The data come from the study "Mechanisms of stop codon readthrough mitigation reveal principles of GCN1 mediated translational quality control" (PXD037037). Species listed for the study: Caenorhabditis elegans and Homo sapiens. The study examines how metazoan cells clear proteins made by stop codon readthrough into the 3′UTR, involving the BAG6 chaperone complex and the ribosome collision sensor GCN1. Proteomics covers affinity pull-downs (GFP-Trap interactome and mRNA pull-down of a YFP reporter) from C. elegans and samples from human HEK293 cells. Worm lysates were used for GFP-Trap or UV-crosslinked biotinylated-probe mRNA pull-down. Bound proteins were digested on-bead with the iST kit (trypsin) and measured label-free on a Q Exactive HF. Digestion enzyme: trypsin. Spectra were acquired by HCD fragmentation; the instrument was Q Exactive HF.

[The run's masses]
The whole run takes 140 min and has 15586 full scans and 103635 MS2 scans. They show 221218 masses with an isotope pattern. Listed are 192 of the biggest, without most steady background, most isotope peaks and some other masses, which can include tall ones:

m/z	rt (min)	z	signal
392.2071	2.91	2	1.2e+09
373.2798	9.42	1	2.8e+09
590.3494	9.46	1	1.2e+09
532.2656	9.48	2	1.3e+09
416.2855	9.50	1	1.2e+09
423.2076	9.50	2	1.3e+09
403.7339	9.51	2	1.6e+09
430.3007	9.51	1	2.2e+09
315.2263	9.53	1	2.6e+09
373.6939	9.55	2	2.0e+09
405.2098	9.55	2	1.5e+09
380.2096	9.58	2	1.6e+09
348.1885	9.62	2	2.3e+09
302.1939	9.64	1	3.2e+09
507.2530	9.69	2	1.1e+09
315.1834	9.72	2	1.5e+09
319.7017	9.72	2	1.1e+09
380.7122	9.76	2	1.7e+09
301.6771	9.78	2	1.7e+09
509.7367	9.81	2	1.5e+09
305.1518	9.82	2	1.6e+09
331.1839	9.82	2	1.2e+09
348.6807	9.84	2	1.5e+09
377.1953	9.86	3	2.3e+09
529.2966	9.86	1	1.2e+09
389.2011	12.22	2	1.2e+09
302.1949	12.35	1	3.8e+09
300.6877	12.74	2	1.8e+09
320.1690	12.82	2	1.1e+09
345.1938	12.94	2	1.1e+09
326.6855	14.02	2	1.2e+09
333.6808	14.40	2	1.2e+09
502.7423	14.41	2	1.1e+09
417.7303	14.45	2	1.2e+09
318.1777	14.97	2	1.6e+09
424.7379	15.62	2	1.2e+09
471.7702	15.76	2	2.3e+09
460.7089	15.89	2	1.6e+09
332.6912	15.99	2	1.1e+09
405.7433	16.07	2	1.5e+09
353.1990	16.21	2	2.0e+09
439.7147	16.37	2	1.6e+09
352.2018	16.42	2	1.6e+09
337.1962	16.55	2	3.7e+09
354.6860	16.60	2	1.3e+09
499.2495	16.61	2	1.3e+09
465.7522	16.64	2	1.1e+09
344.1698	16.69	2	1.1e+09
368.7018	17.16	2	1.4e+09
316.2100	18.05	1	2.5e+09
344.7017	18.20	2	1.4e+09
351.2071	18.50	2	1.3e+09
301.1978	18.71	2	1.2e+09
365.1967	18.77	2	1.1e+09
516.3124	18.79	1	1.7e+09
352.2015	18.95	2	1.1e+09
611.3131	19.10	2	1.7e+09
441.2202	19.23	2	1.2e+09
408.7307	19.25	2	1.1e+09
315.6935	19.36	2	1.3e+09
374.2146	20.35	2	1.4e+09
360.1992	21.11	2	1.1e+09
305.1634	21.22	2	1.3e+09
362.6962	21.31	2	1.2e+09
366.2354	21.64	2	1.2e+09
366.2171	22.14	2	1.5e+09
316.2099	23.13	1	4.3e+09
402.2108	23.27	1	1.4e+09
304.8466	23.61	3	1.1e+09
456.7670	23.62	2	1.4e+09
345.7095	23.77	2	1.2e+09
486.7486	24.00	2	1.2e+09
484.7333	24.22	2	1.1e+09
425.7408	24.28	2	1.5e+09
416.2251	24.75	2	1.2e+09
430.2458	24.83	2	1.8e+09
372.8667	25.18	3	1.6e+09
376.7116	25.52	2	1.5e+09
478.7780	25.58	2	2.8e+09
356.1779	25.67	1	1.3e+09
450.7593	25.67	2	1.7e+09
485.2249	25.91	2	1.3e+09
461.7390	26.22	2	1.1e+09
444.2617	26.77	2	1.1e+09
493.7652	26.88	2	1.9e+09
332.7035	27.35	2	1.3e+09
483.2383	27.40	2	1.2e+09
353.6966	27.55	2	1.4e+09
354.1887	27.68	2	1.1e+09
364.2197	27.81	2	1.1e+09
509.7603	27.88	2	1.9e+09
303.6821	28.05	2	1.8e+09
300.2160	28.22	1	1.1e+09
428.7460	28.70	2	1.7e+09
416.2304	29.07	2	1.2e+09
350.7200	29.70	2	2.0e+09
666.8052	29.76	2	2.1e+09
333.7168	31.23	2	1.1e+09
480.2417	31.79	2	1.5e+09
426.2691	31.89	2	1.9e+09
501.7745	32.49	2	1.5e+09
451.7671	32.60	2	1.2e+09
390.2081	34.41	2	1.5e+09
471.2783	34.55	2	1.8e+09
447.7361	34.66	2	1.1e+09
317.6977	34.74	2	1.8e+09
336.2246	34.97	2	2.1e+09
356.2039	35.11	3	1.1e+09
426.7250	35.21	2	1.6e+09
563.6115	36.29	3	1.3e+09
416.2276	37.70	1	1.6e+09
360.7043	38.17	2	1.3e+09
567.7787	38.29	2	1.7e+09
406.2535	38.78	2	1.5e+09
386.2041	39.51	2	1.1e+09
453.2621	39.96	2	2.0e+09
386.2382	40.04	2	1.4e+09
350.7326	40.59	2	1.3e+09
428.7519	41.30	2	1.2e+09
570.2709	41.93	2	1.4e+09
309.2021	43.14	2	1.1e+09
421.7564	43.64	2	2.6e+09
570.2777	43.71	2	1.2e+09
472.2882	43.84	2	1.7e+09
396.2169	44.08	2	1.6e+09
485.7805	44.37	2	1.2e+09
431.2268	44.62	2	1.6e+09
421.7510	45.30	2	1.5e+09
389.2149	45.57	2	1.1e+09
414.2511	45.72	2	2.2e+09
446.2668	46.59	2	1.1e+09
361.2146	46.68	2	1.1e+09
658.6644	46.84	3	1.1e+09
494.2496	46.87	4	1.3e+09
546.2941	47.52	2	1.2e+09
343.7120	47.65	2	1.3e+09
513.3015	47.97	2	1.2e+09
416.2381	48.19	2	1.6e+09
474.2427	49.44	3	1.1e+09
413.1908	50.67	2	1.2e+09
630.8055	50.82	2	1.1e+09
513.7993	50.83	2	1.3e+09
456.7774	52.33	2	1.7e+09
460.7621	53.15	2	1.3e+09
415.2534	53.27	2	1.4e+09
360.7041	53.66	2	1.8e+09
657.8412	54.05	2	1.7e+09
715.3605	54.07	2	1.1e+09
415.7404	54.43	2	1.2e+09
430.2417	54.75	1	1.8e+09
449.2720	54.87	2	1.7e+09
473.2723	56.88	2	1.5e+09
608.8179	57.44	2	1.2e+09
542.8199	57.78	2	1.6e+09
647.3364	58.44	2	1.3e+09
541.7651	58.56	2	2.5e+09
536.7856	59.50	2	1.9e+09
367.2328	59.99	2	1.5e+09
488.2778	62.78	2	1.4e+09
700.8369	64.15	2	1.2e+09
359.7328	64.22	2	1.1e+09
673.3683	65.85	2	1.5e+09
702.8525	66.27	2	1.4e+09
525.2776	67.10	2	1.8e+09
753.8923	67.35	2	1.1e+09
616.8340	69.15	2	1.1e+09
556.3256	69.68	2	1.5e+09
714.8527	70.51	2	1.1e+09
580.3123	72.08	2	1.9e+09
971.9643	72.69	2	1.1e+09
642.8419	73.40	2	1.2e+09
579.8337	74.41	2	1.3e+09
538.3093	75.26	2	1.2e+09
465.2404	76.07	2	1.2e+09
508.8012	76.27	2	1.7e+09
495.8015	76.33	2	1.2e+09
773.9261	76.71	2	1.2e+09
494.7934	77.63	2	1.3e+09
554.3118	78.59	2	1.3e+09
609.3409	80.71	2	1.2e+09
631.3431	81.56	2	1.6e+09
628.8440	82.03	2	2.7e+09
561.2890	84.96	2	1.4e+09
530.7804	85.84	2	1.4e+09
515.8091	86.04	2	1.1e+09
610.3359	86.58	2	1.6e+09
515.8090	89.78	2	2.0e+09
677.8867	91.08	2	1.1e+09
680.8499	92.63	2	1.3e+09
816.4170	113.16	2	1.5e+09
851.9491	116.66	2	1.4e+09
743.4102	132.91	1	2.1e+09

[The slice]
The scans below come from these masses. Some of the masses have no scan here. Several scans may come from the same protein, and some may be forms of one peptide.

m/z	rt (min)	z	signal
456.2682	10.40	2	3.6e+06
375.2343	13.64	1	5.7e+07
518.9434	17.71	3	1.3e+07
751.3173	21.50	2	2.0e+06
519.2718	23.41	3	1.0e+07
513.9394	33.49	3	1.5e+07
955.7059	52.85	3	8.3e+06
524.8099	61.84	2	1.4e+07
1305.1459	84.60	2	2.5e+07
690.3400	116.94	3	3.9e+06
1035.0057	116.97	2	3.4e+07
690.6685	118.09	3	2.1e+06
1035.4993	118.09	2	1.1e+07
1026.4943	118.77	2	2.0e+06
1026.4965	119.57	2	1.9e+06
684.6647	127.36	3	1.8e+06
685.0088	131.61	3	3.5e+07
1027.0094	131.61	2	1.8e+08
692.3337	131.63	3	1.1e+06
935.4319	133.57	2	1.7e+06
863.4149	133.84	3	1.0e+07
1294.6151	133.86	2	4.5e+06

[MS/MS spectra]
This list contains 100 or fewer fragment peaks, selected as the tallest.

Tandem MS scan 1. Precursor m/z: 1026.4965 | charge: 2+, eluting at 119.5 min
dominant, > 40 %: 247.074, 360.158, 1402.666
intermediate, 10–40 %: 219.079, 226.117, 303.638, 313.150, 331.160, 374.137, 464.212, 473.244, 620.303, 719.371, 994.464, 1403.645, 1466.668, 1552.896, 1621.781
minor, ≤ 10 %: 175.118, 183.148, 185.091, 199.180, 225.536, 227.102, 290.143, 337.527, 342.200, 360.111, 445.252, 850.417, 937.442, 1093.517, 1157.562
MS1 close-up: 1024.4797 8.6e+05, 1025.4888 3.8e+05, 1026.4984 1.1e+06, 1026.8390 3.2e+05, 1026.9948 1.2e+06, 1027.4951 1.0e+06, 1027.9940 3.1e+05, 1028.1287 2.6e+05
Ions assigned: 219.08 is a2; 227.10 is int. PE; 247.07 is b2; 360.16 is b3; 374.14 is int. PEM[+15.9949]; 464.21 is y4; 473.24 is b4; 620.30 is y6; 719.37 is y7; 850.42 is y8; 937.44 is y9; 994.46 is y10; 1402.67 is y14-CH4SO; 1466.67 is y14
Shortlist:
- DMIILPEM[+15.9949]VGSMVGVYN[-17.0265]GK (prob. 70%)
From: Small ribosomal subunit protein uS19 (RPS15, P62841, Homo sapiens), if the peptide is right

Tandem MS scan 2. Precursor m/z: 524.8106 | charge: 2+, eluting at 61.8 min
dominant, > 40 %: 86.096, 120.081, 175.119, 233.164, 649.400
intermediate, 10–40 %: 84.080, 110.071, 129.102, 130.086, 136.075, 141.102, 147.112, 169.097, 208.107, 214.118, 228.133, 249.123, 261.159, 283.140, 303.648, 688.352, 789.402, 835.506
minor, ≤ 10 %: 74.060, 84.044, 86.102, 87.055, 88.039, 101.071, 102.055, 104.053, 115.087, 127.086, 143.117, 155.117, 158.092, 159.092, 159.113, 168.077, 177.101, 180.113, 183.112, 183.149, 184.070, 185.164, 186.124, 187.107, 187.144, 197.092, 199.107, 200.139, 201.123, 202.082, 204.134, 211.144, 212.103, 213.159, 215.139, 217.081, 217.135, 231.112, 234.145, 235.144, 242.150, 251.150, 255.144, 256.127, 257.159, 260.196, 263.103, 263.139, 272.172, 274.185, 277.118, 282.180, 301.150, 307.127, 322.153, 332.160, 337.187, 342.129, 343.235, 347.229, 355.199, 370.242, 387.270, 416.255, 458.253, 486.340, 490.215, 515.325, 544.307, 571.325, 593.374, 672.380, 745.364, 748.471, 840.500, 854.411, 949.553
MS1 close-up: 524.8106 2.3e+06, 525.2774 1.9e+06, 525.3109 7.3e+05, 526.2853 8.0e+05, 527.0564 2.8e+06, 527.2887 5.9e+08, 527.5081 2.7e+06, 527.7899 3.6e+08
Ions assigned: 86.10 is imm L/I; 87.06 is imm N; 136.08 is imm Y; 158.09 is y1-NH3; 175.12 is y1; 186.12 is a2; 197.09 is b2-NH3; 214.12 is b2; 257.16 is y2-NH3; 274.19 is y2; 283.14 is b3-H2O; 301.15 is b3; 370.24 is y3-NH3; 387.27 is y3; 486.34 is y4; 649.40 is y5; 748.47 is y6; 835.51 is y7; 949.55 is y8
Shortlist:
- VNSVYVLVR (prob. 99%)
From: Fatty acyl-CoA reductase 1 (FAR1, Q8WVX9, Homo sapiens)

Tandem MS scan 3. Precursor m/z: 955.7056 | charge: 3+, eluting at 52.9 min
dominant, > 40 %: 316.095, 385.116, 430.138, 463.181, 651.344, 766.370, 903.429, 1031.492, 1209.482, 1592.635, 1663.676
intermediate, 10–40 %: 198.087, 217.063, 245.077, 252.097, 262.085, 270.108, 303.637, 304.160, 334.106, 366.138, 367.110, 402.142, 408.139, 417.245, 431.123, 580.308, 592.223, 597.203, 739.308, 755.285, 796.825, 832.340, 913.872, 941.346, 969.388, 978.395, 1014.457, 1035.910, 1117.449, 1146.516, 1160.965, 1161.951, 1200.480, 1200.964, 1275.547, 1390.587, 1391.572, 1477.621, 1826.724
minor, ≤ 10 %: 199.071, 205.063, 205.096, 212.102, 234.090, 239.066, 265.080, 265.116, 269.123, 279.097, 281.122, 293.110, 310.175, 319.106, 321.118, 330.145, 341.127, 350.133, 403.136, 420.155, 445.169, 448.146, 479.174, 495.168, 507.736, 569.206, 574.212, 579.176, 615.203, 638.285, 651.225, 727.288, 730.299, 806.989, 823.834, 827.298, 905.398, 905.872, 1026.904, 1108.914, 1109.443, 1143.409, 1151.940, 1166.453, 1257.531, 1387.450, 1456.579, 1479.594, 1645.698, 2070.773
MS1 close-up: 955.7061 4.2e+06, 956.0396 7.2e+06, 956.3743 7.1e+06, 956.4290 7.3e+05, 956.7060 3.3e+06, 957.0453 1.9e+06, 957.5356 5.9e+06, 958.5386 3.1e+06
Ions assigned: 205.06 is int. GM[+15.9949]; 212.10 is int. NP; 234.09 is int. M[+15.9949]N-CO; 245.08 is int. DE; 262.09 is int. M[+15.9949]N; 270.11 is b3-CH4SO; 279.10 is int. YD; 304.16 is y2; 316.10 is b3-H2O; 319.11 is int. GM[+15.9949]N; 334.11 is b3; 350.13 is int. YAD; 408.14 is int. YDE; 417.25 is y3; 420.16 is a4; 430.14 is b4-H2O; 431.12 is b4-NH3; 448.15 is b4; 463.18 is int. PSYD; 479.17 is int. DEYA; 495.17 is int. SYDE; 507.74 is y8-NH3++; 580.31 is y4; 592.22 is int. PSYDE; 615.20 is b6-NH3; 638.29 is y10++; 651.34 is y5; 730.30 is y12-H2O++; 739.31 is y12++; 755.29 is int. PSYDEY; 766.37 is y6; 796.83 is y13++; 823.83 is y14-NH3++; 832.34 is y14++; 903.43 is y7; 913.87 is y15++; 969.39 is y16-H2O++; 978.40 is y16++; 1014.46 is y8-NH3; 1026.90 is y17-H2O++; 1031.49 is y8; 1035.91 is y17++; 1108.91 is y18-NH3++; 1117.45 is y18++; 1143.41 is b20++; 1146.52 is y9; 1151.94 is y19-H2O++; 1160.97 is y19++; 1200.48 is y20-H2O++; 1200.96 is y20-NH3++; 1209.48 is y20++; 1257.53 is y10-H2O; 1275.55 is y10; 1390.59 is y11; 1477.62 is y12; 1592.64 is y13; 1663.68 is y14; 1826.72 is y15
Shortlist:
- EGM[+15.9949]NPSYDEYADSDEDQHDAYLER (prob. 99%)
From: FACT complex subunit SSRP1 (SSRP1, Q08945, Homo sapiens)

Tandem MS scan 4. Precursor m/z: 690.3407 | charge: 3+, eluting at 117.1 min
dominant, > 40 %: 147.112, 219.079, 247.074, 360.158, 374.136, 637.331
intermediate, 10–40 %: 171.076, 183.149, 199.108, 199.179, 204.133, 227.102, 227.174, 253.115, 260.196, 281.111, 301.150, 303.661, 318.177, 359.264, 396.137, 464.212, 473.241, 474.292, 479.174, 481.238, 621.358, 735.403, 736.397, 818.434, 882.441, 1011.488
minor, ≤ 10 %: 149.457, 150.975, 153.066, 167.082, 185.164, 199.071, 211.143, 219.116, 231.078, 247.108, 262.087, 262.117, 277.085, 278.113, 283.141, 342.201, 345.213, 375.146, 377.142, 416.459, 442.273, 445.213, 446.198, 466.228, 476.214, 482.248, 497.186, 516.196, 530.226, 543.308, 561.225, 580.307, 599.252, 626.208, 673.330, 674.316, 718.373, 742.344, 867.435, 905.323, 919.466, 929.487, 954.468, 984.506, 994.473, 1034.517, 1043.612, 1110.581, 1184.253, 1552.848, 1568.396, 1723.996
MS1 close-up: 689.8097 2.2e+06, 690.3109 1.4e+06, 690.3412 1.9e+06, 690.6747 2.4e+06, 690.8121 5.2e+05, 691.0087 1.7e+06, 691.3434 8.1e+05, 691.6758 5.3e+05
Ions assigned: 147.11 is y1; 183.15 is int. LP-CO; 199.11 is int. PE-CO; 199.18 is int. II-CO; 204.13 is y2; 211.14 is int. LP; 219.08 is a2; 227.10 is int. PE; 227.17 is int. II; 247.07 is b2; 277.09 is int. EM[+15.9949]; 278.11 is int. YN; 301.15 is y3-NH3; 318.18 is y3; 360.16 is b3; 374.14 is int. PEM[+15.9949]; 464.21 is y4-NH3; 473.24 is b4; 481.24 is y4; 530.23 is int. PEM[+15.9949]VG; 580.31 is y5; 637.33 is y6; 736.40 is y7; 742.34 is y14++; 867.44 is y8; 954.47 is y9; 994.47 is y10-NH3; 1011.49 is y10
Shortlist:
- DMIILPEM[+15.9949]VGSMVGVYNGK (prob. 99%)
From: Small ribosomal subunit protein uS19 (RPS15, P62841, Homo sapiens)

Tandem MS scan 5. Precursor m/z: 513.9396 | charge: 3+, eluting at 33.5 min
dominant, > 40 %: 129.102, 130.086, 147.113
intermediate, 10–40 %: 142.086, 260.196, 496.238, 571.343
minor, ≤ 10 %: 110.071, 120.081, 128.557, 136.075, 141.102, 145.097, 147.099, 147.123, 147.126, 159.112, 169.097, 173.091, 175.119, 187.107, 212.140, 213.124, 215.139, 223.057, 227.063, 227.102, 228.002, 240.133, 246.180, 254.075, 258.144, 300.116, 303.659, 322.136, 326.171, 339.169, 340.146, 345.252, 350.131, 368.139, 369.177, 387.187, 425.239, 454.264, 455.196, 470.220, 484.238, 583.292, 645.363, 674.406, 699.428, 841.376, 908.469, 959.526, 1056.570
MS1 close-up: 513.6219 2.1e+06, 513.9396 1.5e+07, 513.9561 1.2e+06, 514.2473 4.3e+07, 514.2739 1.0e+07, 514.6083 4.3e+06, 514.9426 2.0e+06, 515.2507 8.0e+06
Ions assigned: 129.10 is y1-H2O; 130.09 is y1-NH3; 141.10 is int. AP-CO; 147.11 is y1; 159.11 is a1; 169.10 is int. AP; 227.10 is int. PE; 240.13 is int. EK-H2O; 246.18 is y2; 258.14 is int. EK; 326.17 is int. PEV; 345.25 is y3; 369.18 is b3-H2O; 387.19 is b3; 425.24 is int. PEVV; 454.26 is int. KPEV; 455.20 is int. PPME; 484.24 is b4; 571.34 is y5; 583.29 is int. PPMEK; 699.43 is y6; 841.38 is b7; 959.53 is y8; 1056.57 is y9
Shortlist:
- K[+58.0055]EAPPMEKPEVVK (prob. 50%)
From: Small ribosomal subunit protein uS19 (RPS15, P62841, Homo sapiens), if the peptide is right

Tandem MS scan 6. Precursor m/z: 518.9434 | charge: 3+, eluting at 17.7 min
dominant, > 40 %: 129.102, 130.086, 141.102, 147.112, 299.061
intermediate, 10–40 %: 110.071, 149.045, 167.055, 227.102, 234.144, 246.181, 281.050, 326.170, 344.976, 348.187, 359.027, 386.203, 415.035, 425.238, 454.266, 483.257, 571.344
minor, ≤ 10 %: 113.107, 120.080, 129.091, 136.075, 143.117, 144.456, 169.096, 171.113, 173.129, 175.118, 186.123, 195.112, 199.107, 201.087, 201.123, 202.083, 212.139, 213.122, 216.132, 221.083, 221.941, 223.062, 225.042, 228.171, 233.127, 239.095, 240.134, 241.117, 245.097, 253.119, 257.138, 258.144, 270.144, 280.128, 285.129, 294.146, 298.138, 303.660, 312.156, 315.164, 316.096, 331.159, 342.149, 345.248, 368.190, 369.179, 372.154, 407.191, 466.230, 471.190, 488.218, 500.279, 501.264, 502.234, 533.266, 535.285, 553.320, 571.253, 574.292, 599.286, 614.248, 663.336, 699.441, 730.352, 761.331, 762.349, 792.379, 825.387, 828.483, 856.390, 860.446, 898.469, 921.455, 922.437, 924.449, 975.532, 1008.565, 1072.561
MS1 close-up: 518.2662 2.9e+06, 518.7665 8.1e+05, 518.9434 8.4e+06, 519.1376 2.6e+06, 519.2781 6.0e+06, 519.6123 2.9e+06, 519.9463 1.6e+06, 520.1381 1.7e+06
Ions assigned: 129.10 is y1-H2O; 130.09 is y1-NH3; 147.11 is y1; 173.13 is y3++; 228.17 is y2-H2O; 233.13 is b4-H2O++; 246.18 is y2; 298.14 is b2-NH3; 315.16 is b2; 326.17 is int. PEV; 342.15 is int. PPM[+15.9949]; 345.25 is y3; 368.19 is b3-H2O; 369.18 is b3-NH3; 386.20 is b3; 425.24 is int. PEVV; 454.27 is int. KPEV; 466.23 is b4-NH3; 471.19 is int. PPM[+15.9949]E; 483.26 is b4; 502.23 is int. PM[+15.9949]EK; 571.34 is y5; 599.29 is int. PPM[+15.9949]EK; 699.44 is y6; 828.48 is y7; 856.39 is b7; 975.53 is y8; 1008.57 is y9-CH4SO; 1072.56 is y9
Shortlist:
- K[+57.0215]EAPPM[+15.9949]EKPEVVK (prob. 60%)
- [+57.0215]-KEAPPM[+15.9949]EKPEVVK (prob. 10%)
From: Small ribosomal subunit protein uS19 (RPS15, P62841, Homo sapiens), if the peptide is right

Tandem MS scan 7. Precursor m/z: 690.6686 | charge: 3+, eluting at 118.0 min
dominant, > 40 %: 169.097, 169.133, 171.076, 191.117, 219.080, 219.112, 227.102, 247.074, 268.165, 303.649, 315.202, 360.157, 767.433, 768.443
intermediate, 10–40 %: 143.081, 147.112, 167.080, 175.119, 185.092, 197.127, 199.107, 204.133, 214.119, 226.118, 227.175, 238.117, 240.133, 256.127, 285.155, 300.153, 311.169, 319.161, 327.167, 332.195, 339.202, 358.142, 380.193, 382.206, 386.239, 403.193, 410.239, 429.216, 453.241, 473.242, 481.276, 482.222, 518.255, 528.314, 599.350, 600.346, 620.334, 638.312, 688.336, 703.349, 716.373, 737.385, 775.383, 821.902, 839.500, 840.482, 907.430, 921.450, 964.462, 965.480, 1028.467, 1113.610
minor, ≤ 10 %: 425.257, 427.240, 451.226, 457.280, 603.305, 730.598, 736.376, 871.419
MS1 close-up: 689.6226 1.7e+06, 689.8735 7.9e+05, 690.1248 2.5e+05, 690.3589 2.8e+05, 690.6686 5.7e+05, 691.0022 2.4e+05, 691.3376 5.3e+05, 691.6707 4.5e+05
Compared with scan 4, the neutral mass is about 0.98 Da heavier. The peaks in common include scan 4's b2, b3, b4, y1 and y2. Moved by the same mass: that scan's y3 to 319.16, y4 to 482.22, y6 to 638.31, y7 to 737.39.
Ions assigned: 147.11 is y1; 204.13 is y2; 219.08 is a2; 247.07 is b2; 319.16 is y3; 358.14 is int. PEM; 360.16 is b3; 473.24 is b4; 482.22 is y4; 638.31 is y6; 737.39 is y7; 1028.47 is y10
Shortlist:
- DMIILPEMVGSM[+15.9949]VGVYN[+0.9840]GK (prob. 95%)
From: Small ribosomal subunit protein uS19 (RPS15, P62841, Homo sapiens)

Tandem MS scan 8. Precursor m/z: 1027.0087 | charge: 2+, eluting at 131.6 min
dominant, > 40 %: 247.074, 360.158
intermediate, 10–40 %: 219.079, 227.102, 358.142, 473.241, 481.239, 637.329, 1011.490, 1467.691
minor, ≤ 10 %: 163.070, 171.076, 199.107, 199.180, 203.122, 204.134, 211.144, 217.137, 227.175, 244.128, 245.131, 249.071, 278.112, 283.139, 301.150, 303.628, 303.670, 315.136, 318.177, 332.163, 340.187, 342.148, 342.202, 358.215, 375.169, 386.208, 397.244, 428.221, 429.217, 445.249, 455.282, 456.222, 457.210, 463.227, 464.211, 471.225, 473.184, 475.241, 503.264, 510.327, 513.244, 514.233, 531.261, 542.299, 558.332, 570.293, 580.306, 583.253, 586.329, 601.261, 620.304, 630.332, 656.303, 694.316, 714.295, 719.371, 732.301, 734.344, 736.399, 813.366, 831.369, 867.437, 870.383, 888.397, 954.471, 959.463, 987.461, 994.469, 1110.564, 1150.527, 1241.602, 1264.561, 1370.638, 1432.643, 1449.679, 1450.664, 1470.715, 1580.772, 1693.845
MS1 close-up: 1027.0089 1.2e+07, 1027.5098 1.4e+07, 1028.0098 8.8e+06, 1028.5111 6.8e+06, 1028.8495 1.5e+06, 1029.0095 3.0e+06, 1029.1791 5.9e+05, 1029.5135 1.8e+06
Relative to scan 4, the neutral mass is about 16.00 Da lighter. The peaks in common include scan 4's y3, y4, y5, y6, y7, y8, y9 and y10. Moved by the same mass, divided by the ion's charge: that scan's y14++ to 734.34.
Ions assigned: 199.11 is int. PE-CO; 199.18 is int. II-CO; 204.13 is y2; 211.14 is int. LP; 217.14 is int. MI-CO; 219.08 is a2; 227.10 is int. PE; 227.18 is int. II; 244.13 is int. VGS; 245.13 is int. MI; 247.07 is b2; 278.11 is int. YN; 301.15 is y3-NH3; 318.18 is y3; 332.16 is a3; 340.19 is int. LPE; 342.15 is b3-H2O; 358.14 is int. PEM; 358.22 is int. MII; 360.16 is b3; 375.17 is int. MVGS; 445.25 is a4; 457.21 is int. PEMV; 463.23 is y4-H2O; 464.21 is y4-NH3; 471.23 is int. LPEM; 473.24 is b4; 481.24 is y4; 514.23 is int. PEMVG; 558.33 is a5; 580.31 is y5; 586.33 is b5; 601.26 is int. PEMVGS; 620.30 is y6-NH3; 637.33 is y6; 719.37 is y7-NH3; 734.34 is y14++; 736.40 is y7; 867.44 is y8; 954.47 is y9; 994.47 is y10-NH3; 1011.49 is y10; 1110.56 is y11; 1241.60 is y12; 1370.64 is y13; 1449.68 is y14-H2O; 1450.66 is y14-NH3; 1467.69 is y14; 1580.77 is y15; 1693.85 is y16
Shortlist:
- DMIILPEMVGSMVGVYNGK (prob. 99%)
From: Small ribosomal subunit protein uS19 (RPS15, P62841, Homo sapiens)

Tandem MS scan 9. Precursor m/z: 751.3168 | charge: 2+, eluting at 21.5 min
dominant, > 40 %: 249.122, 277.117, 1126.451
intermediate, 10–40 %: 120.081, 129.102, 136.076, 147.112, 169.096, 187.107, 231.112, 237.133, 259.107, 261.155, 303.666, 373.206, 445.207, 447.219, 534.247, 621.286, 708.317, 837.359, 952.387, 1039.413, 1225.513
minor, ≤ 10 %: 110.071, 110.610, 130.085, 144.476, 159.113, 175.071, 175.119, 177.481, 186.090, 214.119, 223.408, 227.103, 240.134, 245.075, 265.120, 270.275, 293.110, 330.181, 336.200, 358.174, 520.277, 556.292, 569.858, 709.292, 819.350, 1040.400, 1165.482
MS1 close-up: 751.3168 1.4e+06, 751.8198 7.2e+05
Ions assigned: 120.08 is imm F; 129.10 is y1-H2O; 130.09 is y1-NH3; 147.11 is y1; 159.11 is int. VS-CO; 169.10 is int. VS-H2O; 175.07 is int. SS; 187.11 is int. VS; 245.08 is int. DE; 249.12 is a2; 259.11 is b2-H2O; 261.16 is y2; 277.12 is b2; 358.17 is b3-H2O; 445.21 is b4-H2O; 447.22 is y4; 534.25 is y5; 621.29 is y6; 708.32 is y7; 819.35 is y8-H2O; 837.36 is y8; 952.39 is y9; 1039.41 is y10; 1126.45 is y11; 1225.51 is y12
Shortlist:
- EFVSSDESSSGENK (prob. 99%)
From: FACT complex subunit SSRP1 (SSRP1, Q08945, Homo sapiens)

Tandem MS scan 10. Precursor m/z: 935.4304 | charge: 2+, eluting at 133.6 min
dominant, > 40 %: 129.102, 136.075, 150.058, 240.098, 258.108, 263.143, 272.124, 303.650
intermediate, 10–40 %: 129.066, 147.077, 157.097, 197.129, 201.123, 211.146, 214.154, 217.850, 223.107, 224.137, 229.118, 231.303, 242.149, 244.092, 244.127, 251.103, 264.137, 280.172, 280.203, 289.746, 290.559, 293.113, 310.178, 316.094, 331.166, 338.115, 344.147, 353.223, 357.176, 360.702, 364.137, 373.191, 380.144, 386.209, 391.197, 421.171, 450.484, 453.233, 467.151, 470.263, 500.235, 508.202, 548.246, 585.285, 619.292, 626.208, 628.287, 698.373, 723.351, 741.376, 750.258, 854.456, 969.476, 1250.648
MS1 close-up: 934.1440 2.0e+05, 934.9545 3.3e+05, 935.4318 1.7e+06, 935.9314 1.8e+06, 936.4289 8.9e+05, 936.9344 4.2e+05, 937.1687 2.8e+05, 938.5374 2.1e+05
Ions assigned: 129.10 is a2; 136.08 is imm Y; 150.06 is y1; 157.10 is b2; 244.13 is a3; 263.14 is y2; 272.12 is b3; 344.15 is int. DLD; 357.18 is int. LDQ; 373.19 is y3-H2O; 380.14 is int. SYE; 391.20 is y3; 421.17 is int. YEQ; 470.26 is int. LDQL; 500.24 is b5; 508.20 is int. SYEQ; 628.29 is b6; 741.38 is b7; 854.46 is b8; 969.48 is b9
Shortlist:
- GVDLDQLLDMSYEQLM (prob. 99%)
From: Small ribosomal subunit protein uS19 (RPS15, P62841, Homo sapiens)

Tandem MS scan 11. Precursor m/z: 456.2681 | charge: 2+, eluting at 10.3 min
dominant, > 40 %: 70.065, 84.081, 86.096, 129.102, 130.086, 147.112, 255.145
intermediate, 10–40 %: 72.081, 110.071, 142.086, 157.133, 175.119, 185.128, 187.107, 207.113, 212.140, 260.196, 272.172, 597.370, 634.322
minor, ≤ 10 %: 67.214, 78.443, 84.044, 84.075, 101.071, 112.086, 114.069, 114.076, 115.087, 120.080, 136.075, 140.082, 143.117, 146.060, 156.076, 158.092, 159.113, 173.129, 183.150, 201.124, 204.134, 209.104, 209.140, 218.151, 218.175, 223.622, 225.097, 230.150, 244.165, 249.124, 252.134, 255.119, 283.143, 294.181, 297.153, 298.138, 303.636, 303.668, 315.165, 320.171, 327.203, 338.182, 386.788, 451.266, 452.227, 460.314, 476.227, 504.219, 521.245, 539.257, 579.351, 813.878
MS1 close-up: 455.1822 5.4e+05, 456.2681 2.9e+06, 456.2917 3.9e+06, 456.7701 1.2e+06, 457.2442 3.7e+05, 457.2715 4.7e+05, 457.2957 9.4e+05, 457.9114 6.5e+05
Ions assigned: 84.04 is imm Q-NH3; 84.08 is imm K-NH3; 86.10 is imm L/I; 101.07 is imm Q; 110.07 is imm H; 129.10 is y1-H2O; 130.09 is y1-NH3; 147.11 is y1; 159.11 is a1; 260.20 is y2; 297.15 is b2-H2O; 298.14 is b2-NH3; 315.17 is b2; 320.17 is int. HSL-H2O; 338.18 is int. HSL; 451.27 is int. HSLL; 452.23 is b3; 460.31 is y4; 521.25 is b4-H2O; 539.26 is b4; 597.37 is y5
Shortlist:
- K[+58.0055]QHSLLK (prob. 70%)
From: Small ribosomal subunit protein uS19 (RPS15, P62841, Homo sapiens), if the peptide is right

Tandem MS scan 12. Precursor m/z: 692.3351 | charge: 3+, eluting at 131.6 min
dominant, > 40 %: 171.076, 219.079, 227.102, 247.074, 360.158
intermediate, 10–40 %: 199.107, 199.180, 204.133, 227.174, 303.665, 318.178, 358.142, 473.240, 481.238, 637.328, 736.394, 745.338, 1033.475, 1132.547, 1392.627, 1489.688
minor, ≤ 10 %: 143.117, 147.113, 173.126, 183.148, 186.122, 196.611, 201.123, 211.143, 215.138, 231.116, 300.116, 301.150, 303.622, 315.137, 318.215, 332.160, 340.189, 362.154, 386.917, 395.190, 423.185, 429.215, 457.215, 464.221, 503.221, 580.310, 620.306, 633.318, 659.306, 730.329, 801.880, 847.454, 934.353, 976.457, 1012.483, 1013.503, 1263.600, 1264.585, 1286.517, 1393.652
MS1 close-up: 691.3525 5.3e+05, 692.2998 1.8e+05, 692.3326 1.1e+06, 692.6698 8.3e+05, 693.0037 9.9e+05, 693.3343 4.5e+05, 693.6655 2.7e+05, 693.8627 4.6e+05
Ions assigned: none
Shortlist: none found

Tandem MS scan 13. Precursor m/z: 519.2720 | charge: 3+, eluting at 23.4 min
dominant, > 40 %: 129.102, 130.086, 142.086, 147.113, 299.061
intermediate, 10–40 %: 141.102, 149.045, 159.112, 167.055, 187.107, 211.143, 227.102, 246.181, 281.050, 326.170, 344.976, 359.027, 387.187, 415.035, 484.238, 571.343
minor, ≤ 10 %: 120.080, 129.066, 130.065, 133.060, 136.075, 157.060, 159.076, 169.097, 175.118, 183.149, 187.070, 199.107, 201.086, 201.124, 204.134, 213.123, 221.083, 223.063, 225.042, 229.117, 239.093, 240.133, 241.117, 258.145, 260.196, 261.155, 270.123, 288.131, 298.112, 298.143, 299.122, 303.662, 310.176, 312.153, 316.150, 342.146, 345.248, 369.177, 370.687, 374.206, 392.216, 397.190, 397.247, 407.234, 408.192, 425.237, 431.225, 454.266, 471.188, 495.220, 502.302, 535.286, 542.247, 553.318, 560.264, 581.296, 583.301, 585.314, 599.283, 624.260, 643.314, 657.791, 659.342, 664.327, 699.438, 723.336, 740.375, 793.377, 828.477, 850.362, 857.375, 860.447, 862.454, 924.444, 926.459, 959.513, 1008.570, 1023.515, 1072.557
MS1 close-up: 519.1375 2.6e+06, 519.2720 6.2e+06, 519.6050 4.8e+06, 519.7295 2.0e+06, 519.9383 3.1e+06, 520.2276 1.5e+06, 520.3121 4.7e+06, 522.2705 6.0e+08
Ions assigned: 129.10 is y1-H2O; 130.09 is y1-NH3; 147.11 is y1; 159.11 is a1; 246.18 is y2; 298.14 is b2-H2O; 299.12 is b2-NH3; 316.15 is b2; 326.17 is int. PEV; 342.15 is int. PPM[+15.9949]; 345.25 is y3; 369.18 is b3-H2O; 387.19 is b3; 425.24 is int. PEVV; 454.27 is int. KPEV; 471.19 is int. PPM[+15.9949]E; 484.24 is b4; 553.32 is y10-CH4SO++; 571.34 is y5; 581.30 is b5; 585.31 is y10++; 599.28 is int. PPM[+15.9949]EK; 664.33 is b6-CH4SO; 699.44 is y6; 828.48 is y7; 857.38 is b7; 1008.57 is y9-CH4SO; 1072.56 is y9
Shortlist:
- K[+58.0055]EAPPM[+15.9949]EKPEVVK (prob. 75%)
From: Small ribosomal subunit protein uS19 (RPS15, P62841, Homo sapiens), if the peptide is right

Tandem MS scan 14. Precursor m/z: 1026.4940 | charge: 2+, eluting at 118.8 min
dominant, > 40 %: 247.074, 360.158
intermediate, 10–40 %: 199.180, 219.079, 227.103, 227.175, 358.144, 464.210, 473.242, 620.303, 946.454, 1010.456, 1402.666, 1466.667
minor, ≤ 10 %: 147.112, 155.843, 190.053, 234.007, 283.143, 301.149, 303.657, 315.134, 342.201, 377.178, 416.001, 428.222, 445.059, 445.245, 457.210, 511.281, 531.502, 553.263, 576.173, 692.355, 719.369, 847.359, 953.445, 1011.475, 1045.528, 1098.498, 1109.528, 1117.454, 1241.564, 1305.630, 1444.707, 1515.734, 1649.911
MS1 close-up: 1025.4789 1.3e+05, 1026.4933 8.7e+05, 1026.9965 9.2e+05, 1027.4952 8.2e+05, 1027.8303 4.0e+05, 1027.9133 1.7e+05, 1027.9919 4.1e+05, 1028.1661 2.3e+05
Compared with scan 4, the neutral mass is about 17.03 Da lighter. Recurring here: that scan's b2, b3, b4 and y1. Shifted by that mass: scan 4's y3 to 301.15, y4 to 464.21, y6 to 620.30, y7 to 719.37.
Ions assigned: 147.11 is y1; 199.18 is int. II-CO; 219.08 is a2; 227.10 is int. PE; 227.18 is int. II; 247.07 is b2; 301.15 is y3; 358.14 is int. PEM; 360.16 is b3; 445.25 is a4; 457.21 is int. PEMV; 464.21 is y4; 473.24 is b4; 620.30 is y6; 719.37 is y7; 946.45 is y10-CH4SO; 953.45 is y9; 1010.46 is y10; 1045.53 is y11-CH4SO; 1109.53 is y11; 1402.67 is y14-CH4SO; 1466.67 is y14
Shortlist:
- DMIILPEMVGSM[+15.9949]VGVYN[-17.0265]GK (prob. 75%)
From: Small ribosomal subunit protein uS19 (RPS15, P62841, Homo sapiens), if the peptide is right

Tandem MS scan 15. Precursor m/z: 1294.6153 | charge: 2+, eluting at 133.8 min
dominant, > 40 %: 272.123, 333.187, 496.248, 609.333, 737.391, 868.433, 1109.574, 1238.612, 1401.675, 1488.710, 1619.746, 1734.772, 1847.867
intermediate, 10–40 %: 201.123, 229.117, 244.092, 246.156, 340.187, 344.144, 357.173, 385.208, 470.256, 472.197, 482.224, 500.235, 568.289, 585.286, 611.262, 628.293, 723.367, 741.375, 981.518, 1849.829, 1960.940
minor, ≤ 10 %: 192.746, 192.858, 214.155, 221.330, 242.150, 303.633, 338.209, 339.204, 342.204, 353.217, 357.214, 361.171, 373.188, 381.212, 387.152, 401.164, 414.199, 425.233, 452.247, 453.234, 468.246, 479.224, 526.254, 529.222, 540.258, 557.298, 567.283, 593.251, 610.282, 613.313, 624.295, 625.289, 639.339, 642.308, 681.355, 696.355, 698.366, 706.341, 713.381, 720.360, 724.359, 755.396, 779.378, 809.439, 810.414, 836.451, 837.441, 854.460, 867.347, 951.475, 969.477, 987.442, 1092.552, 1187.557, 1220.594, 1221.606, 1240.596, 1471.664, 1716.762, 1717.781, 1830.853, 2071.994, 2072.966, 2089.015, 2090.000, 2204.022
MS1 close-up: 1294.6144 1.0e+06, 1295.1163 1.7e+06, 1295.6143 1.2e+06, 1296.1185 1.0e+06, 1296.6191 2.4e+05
Against scan 10, this peptide measures about 718.37 Da heavier. The peaks in common include scan 10's b3, b5, b6, b7, b8 and b9. Shifted by that mass: scan 10's y1 to 868.43 (y7 here), y2 to 981.52 (y8 here), y3 to 1109.57 (y9 here).
Ions assigned: 201.12 is int. DL-CO; 214.16 is int. QL-CO; 229.12 is int. DL; 242.15 is int. QL; 244.09 is int. DQ; 246.16 is y2; 272.12 is b3; 333.19 is y3; 342.20 is int. LLD; 344.14 is int. DLD; 357.17 is int. LDQ; 357.21 is a4; 373.19 is int. QLM; 385.21 is b4; 470.26 is int. LDQL; 479.22 is y4-NH3; 482.22 is b5-H2O; 496.25 is y4; 500.24 is b5; 609.33 is y5; 610.28 is b6-H2O; 611.26 is b6-NH3; 628.29 is b6; 713.38 is a7; 720.36 is y6-NH3; 723.37 is b7-H2O; 724.36 is b7-NH3; 737.39 is y6; 741.38 is b7; 836.45 is b8-H2O; 837.44 is b8-NH3; 854.46 is b8; 868.43 is y7; 951.48 is b9-H2O; 969.48 is b9; 981.52 is y8; 1092.55 is y9-NH3; 1109.57 is y9; 1187.56 is b11; 1220.59 is y10-H2O; 1221.61 is y10-H2O isotope; 1238.61 is y10; 1401.68 is y11; 1488.71 is y12; 1619.75 is y13; 1716.76 is y14-H2O; 1734.77 is y14; 1830.85 is y15-NH3; 1847.87 is y15; 1960.94 is y16; 2071.99 is y17-NH3; 2089.02 is y17; 2204.02 is y18
Shortlist:
- GVDLDQLLDMSYEQLMQLYSAR (prob. 99%)
From: Small ribosomal subunit protein uS19 (RPS15, P62841, Homo sapiens)

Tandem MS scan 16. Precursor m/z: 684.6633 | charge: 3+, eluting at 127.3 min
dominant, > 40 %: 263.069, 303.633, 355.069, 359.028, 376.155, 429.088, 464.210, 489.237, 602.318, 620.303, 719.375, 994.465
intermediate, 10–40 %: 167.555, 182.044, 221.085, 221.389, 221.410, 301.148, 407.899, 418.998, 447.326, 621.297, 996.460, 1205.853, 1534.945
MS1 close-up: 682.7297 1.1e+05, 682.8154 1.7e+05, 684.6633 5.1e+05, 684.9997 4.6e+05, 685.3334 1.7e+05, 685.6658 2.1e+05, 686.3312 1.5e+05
Compared with scan 4, the neutral mass is about 17.03 Da lighter. Shifted by that mass: scan 4's y3 to 301.15, y4 to 464.21, y6 to 620.30, y7 to 719.38, y10 to 994.47.
Ions assigned: 263.07 is b2; 301.15 is y3; 376.16 is b3; 464.21 is y4; 489.24 is b4; 602.32 is b5; 620.30 is y6; 719.38 is y7; 994.47 is y10
Shortlist:
- DM[+15.9949]IILPEMVGSMVGVYN[-17.0265]GK (prob. 70%)
From: Small ribosomal subunit protein uS19 (RPS15, P62841, Homo sapiens), if the peptide is right

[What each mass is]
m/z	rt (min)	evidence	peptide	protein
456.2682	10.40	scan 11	K[+58.0055]QHSLLK (uncertain)	RPS15, if the peptide is right
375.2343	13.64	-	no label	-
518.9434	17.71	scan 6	K[+57.0215]EAPPM[+15.9949]EKPEVVK (uncertain)	RPS15, if the peptide is right
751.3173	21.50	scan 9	EFVSSDESSSGENK	SSRP1
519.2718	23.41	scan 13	K[+58.0055]EAPPM[+15.9949]EKPEVVK (uncertain)	RPS15, if the peptide is right
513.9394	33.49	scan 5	K[+58.0055]EAPPMEKPEVVK (only a guess)	RPS15, if the peptide is right
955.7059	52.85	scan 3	EGM[+15.9949]NPSYDEYADSDEDQHDAYLER	SSRP1
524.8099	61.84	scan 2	VNSVYVLVR	FAR1
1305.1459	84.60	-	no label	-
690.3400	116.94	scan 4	DMIILPEM[+15.9949]VGSMVGVYNGK	RPS15
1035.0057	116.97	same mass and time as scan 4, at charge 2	DMIILPEM[+15.9949]VGSMVGVYNGK	RPS15
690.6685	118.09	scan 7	DMIILPEMVGSM[+15.9949]VGVYN[+0.9840]GK	RPS15
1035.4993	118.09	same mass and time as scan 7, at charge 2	DMIILPEMVGSM[+15.9949]VGVYN[+0.9840]GK	RPS15
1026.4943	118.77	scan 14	DMIILPEMVGSM[+15.9949]VGVYN[-17.0265]GK (uncertain)	RPS15, if the peptide is right
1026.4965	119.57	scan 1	DMIILPEM[+15.9949]VGSMVGVYN[-17.0265]GK (uncertain)	RPS15, if the peptide is right
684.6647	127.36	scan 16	DM[+15.9949]IILPEMVGSMVGVYN[-17.0265]GK (uncertain)	RPS15, if the peptide is right
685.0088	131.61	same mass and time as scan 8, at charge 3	DMIILPEMVGSMVGVYNGK	RPS15
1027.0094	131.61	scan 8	DMIILPEMVGSMVGVYNGK	RPS15
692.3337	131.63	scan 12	no label	-
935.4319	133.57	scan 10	GVDLDQLLDMSYEQLM	RPS15
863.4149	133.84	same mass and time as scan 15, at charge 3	GVDLDQLLDMSYEQLMQLYSAR	RPS15
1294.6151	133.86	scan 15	GVDLDQLLDMSYEQLMQLYSAR	RPS15

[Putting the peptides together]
- Scans 3 and 9: 2 peptides of FACT complex subunit SSRP1 (SSRP1, Q08945, Homo sapiens). These scans cover residues 432-455 and 664-677 of its 709 residues.
- Scans 4, 7, 8, 10 and 15: 3 peptides of Small ribosomal subunit protein uS19 (RPS15, P62841, Homo sapiens). These scans cover residues 19-40 and 82-100 of its 145 residues. Scans 1, 5, 6, 11, 13, 14 and 16 may belong here too.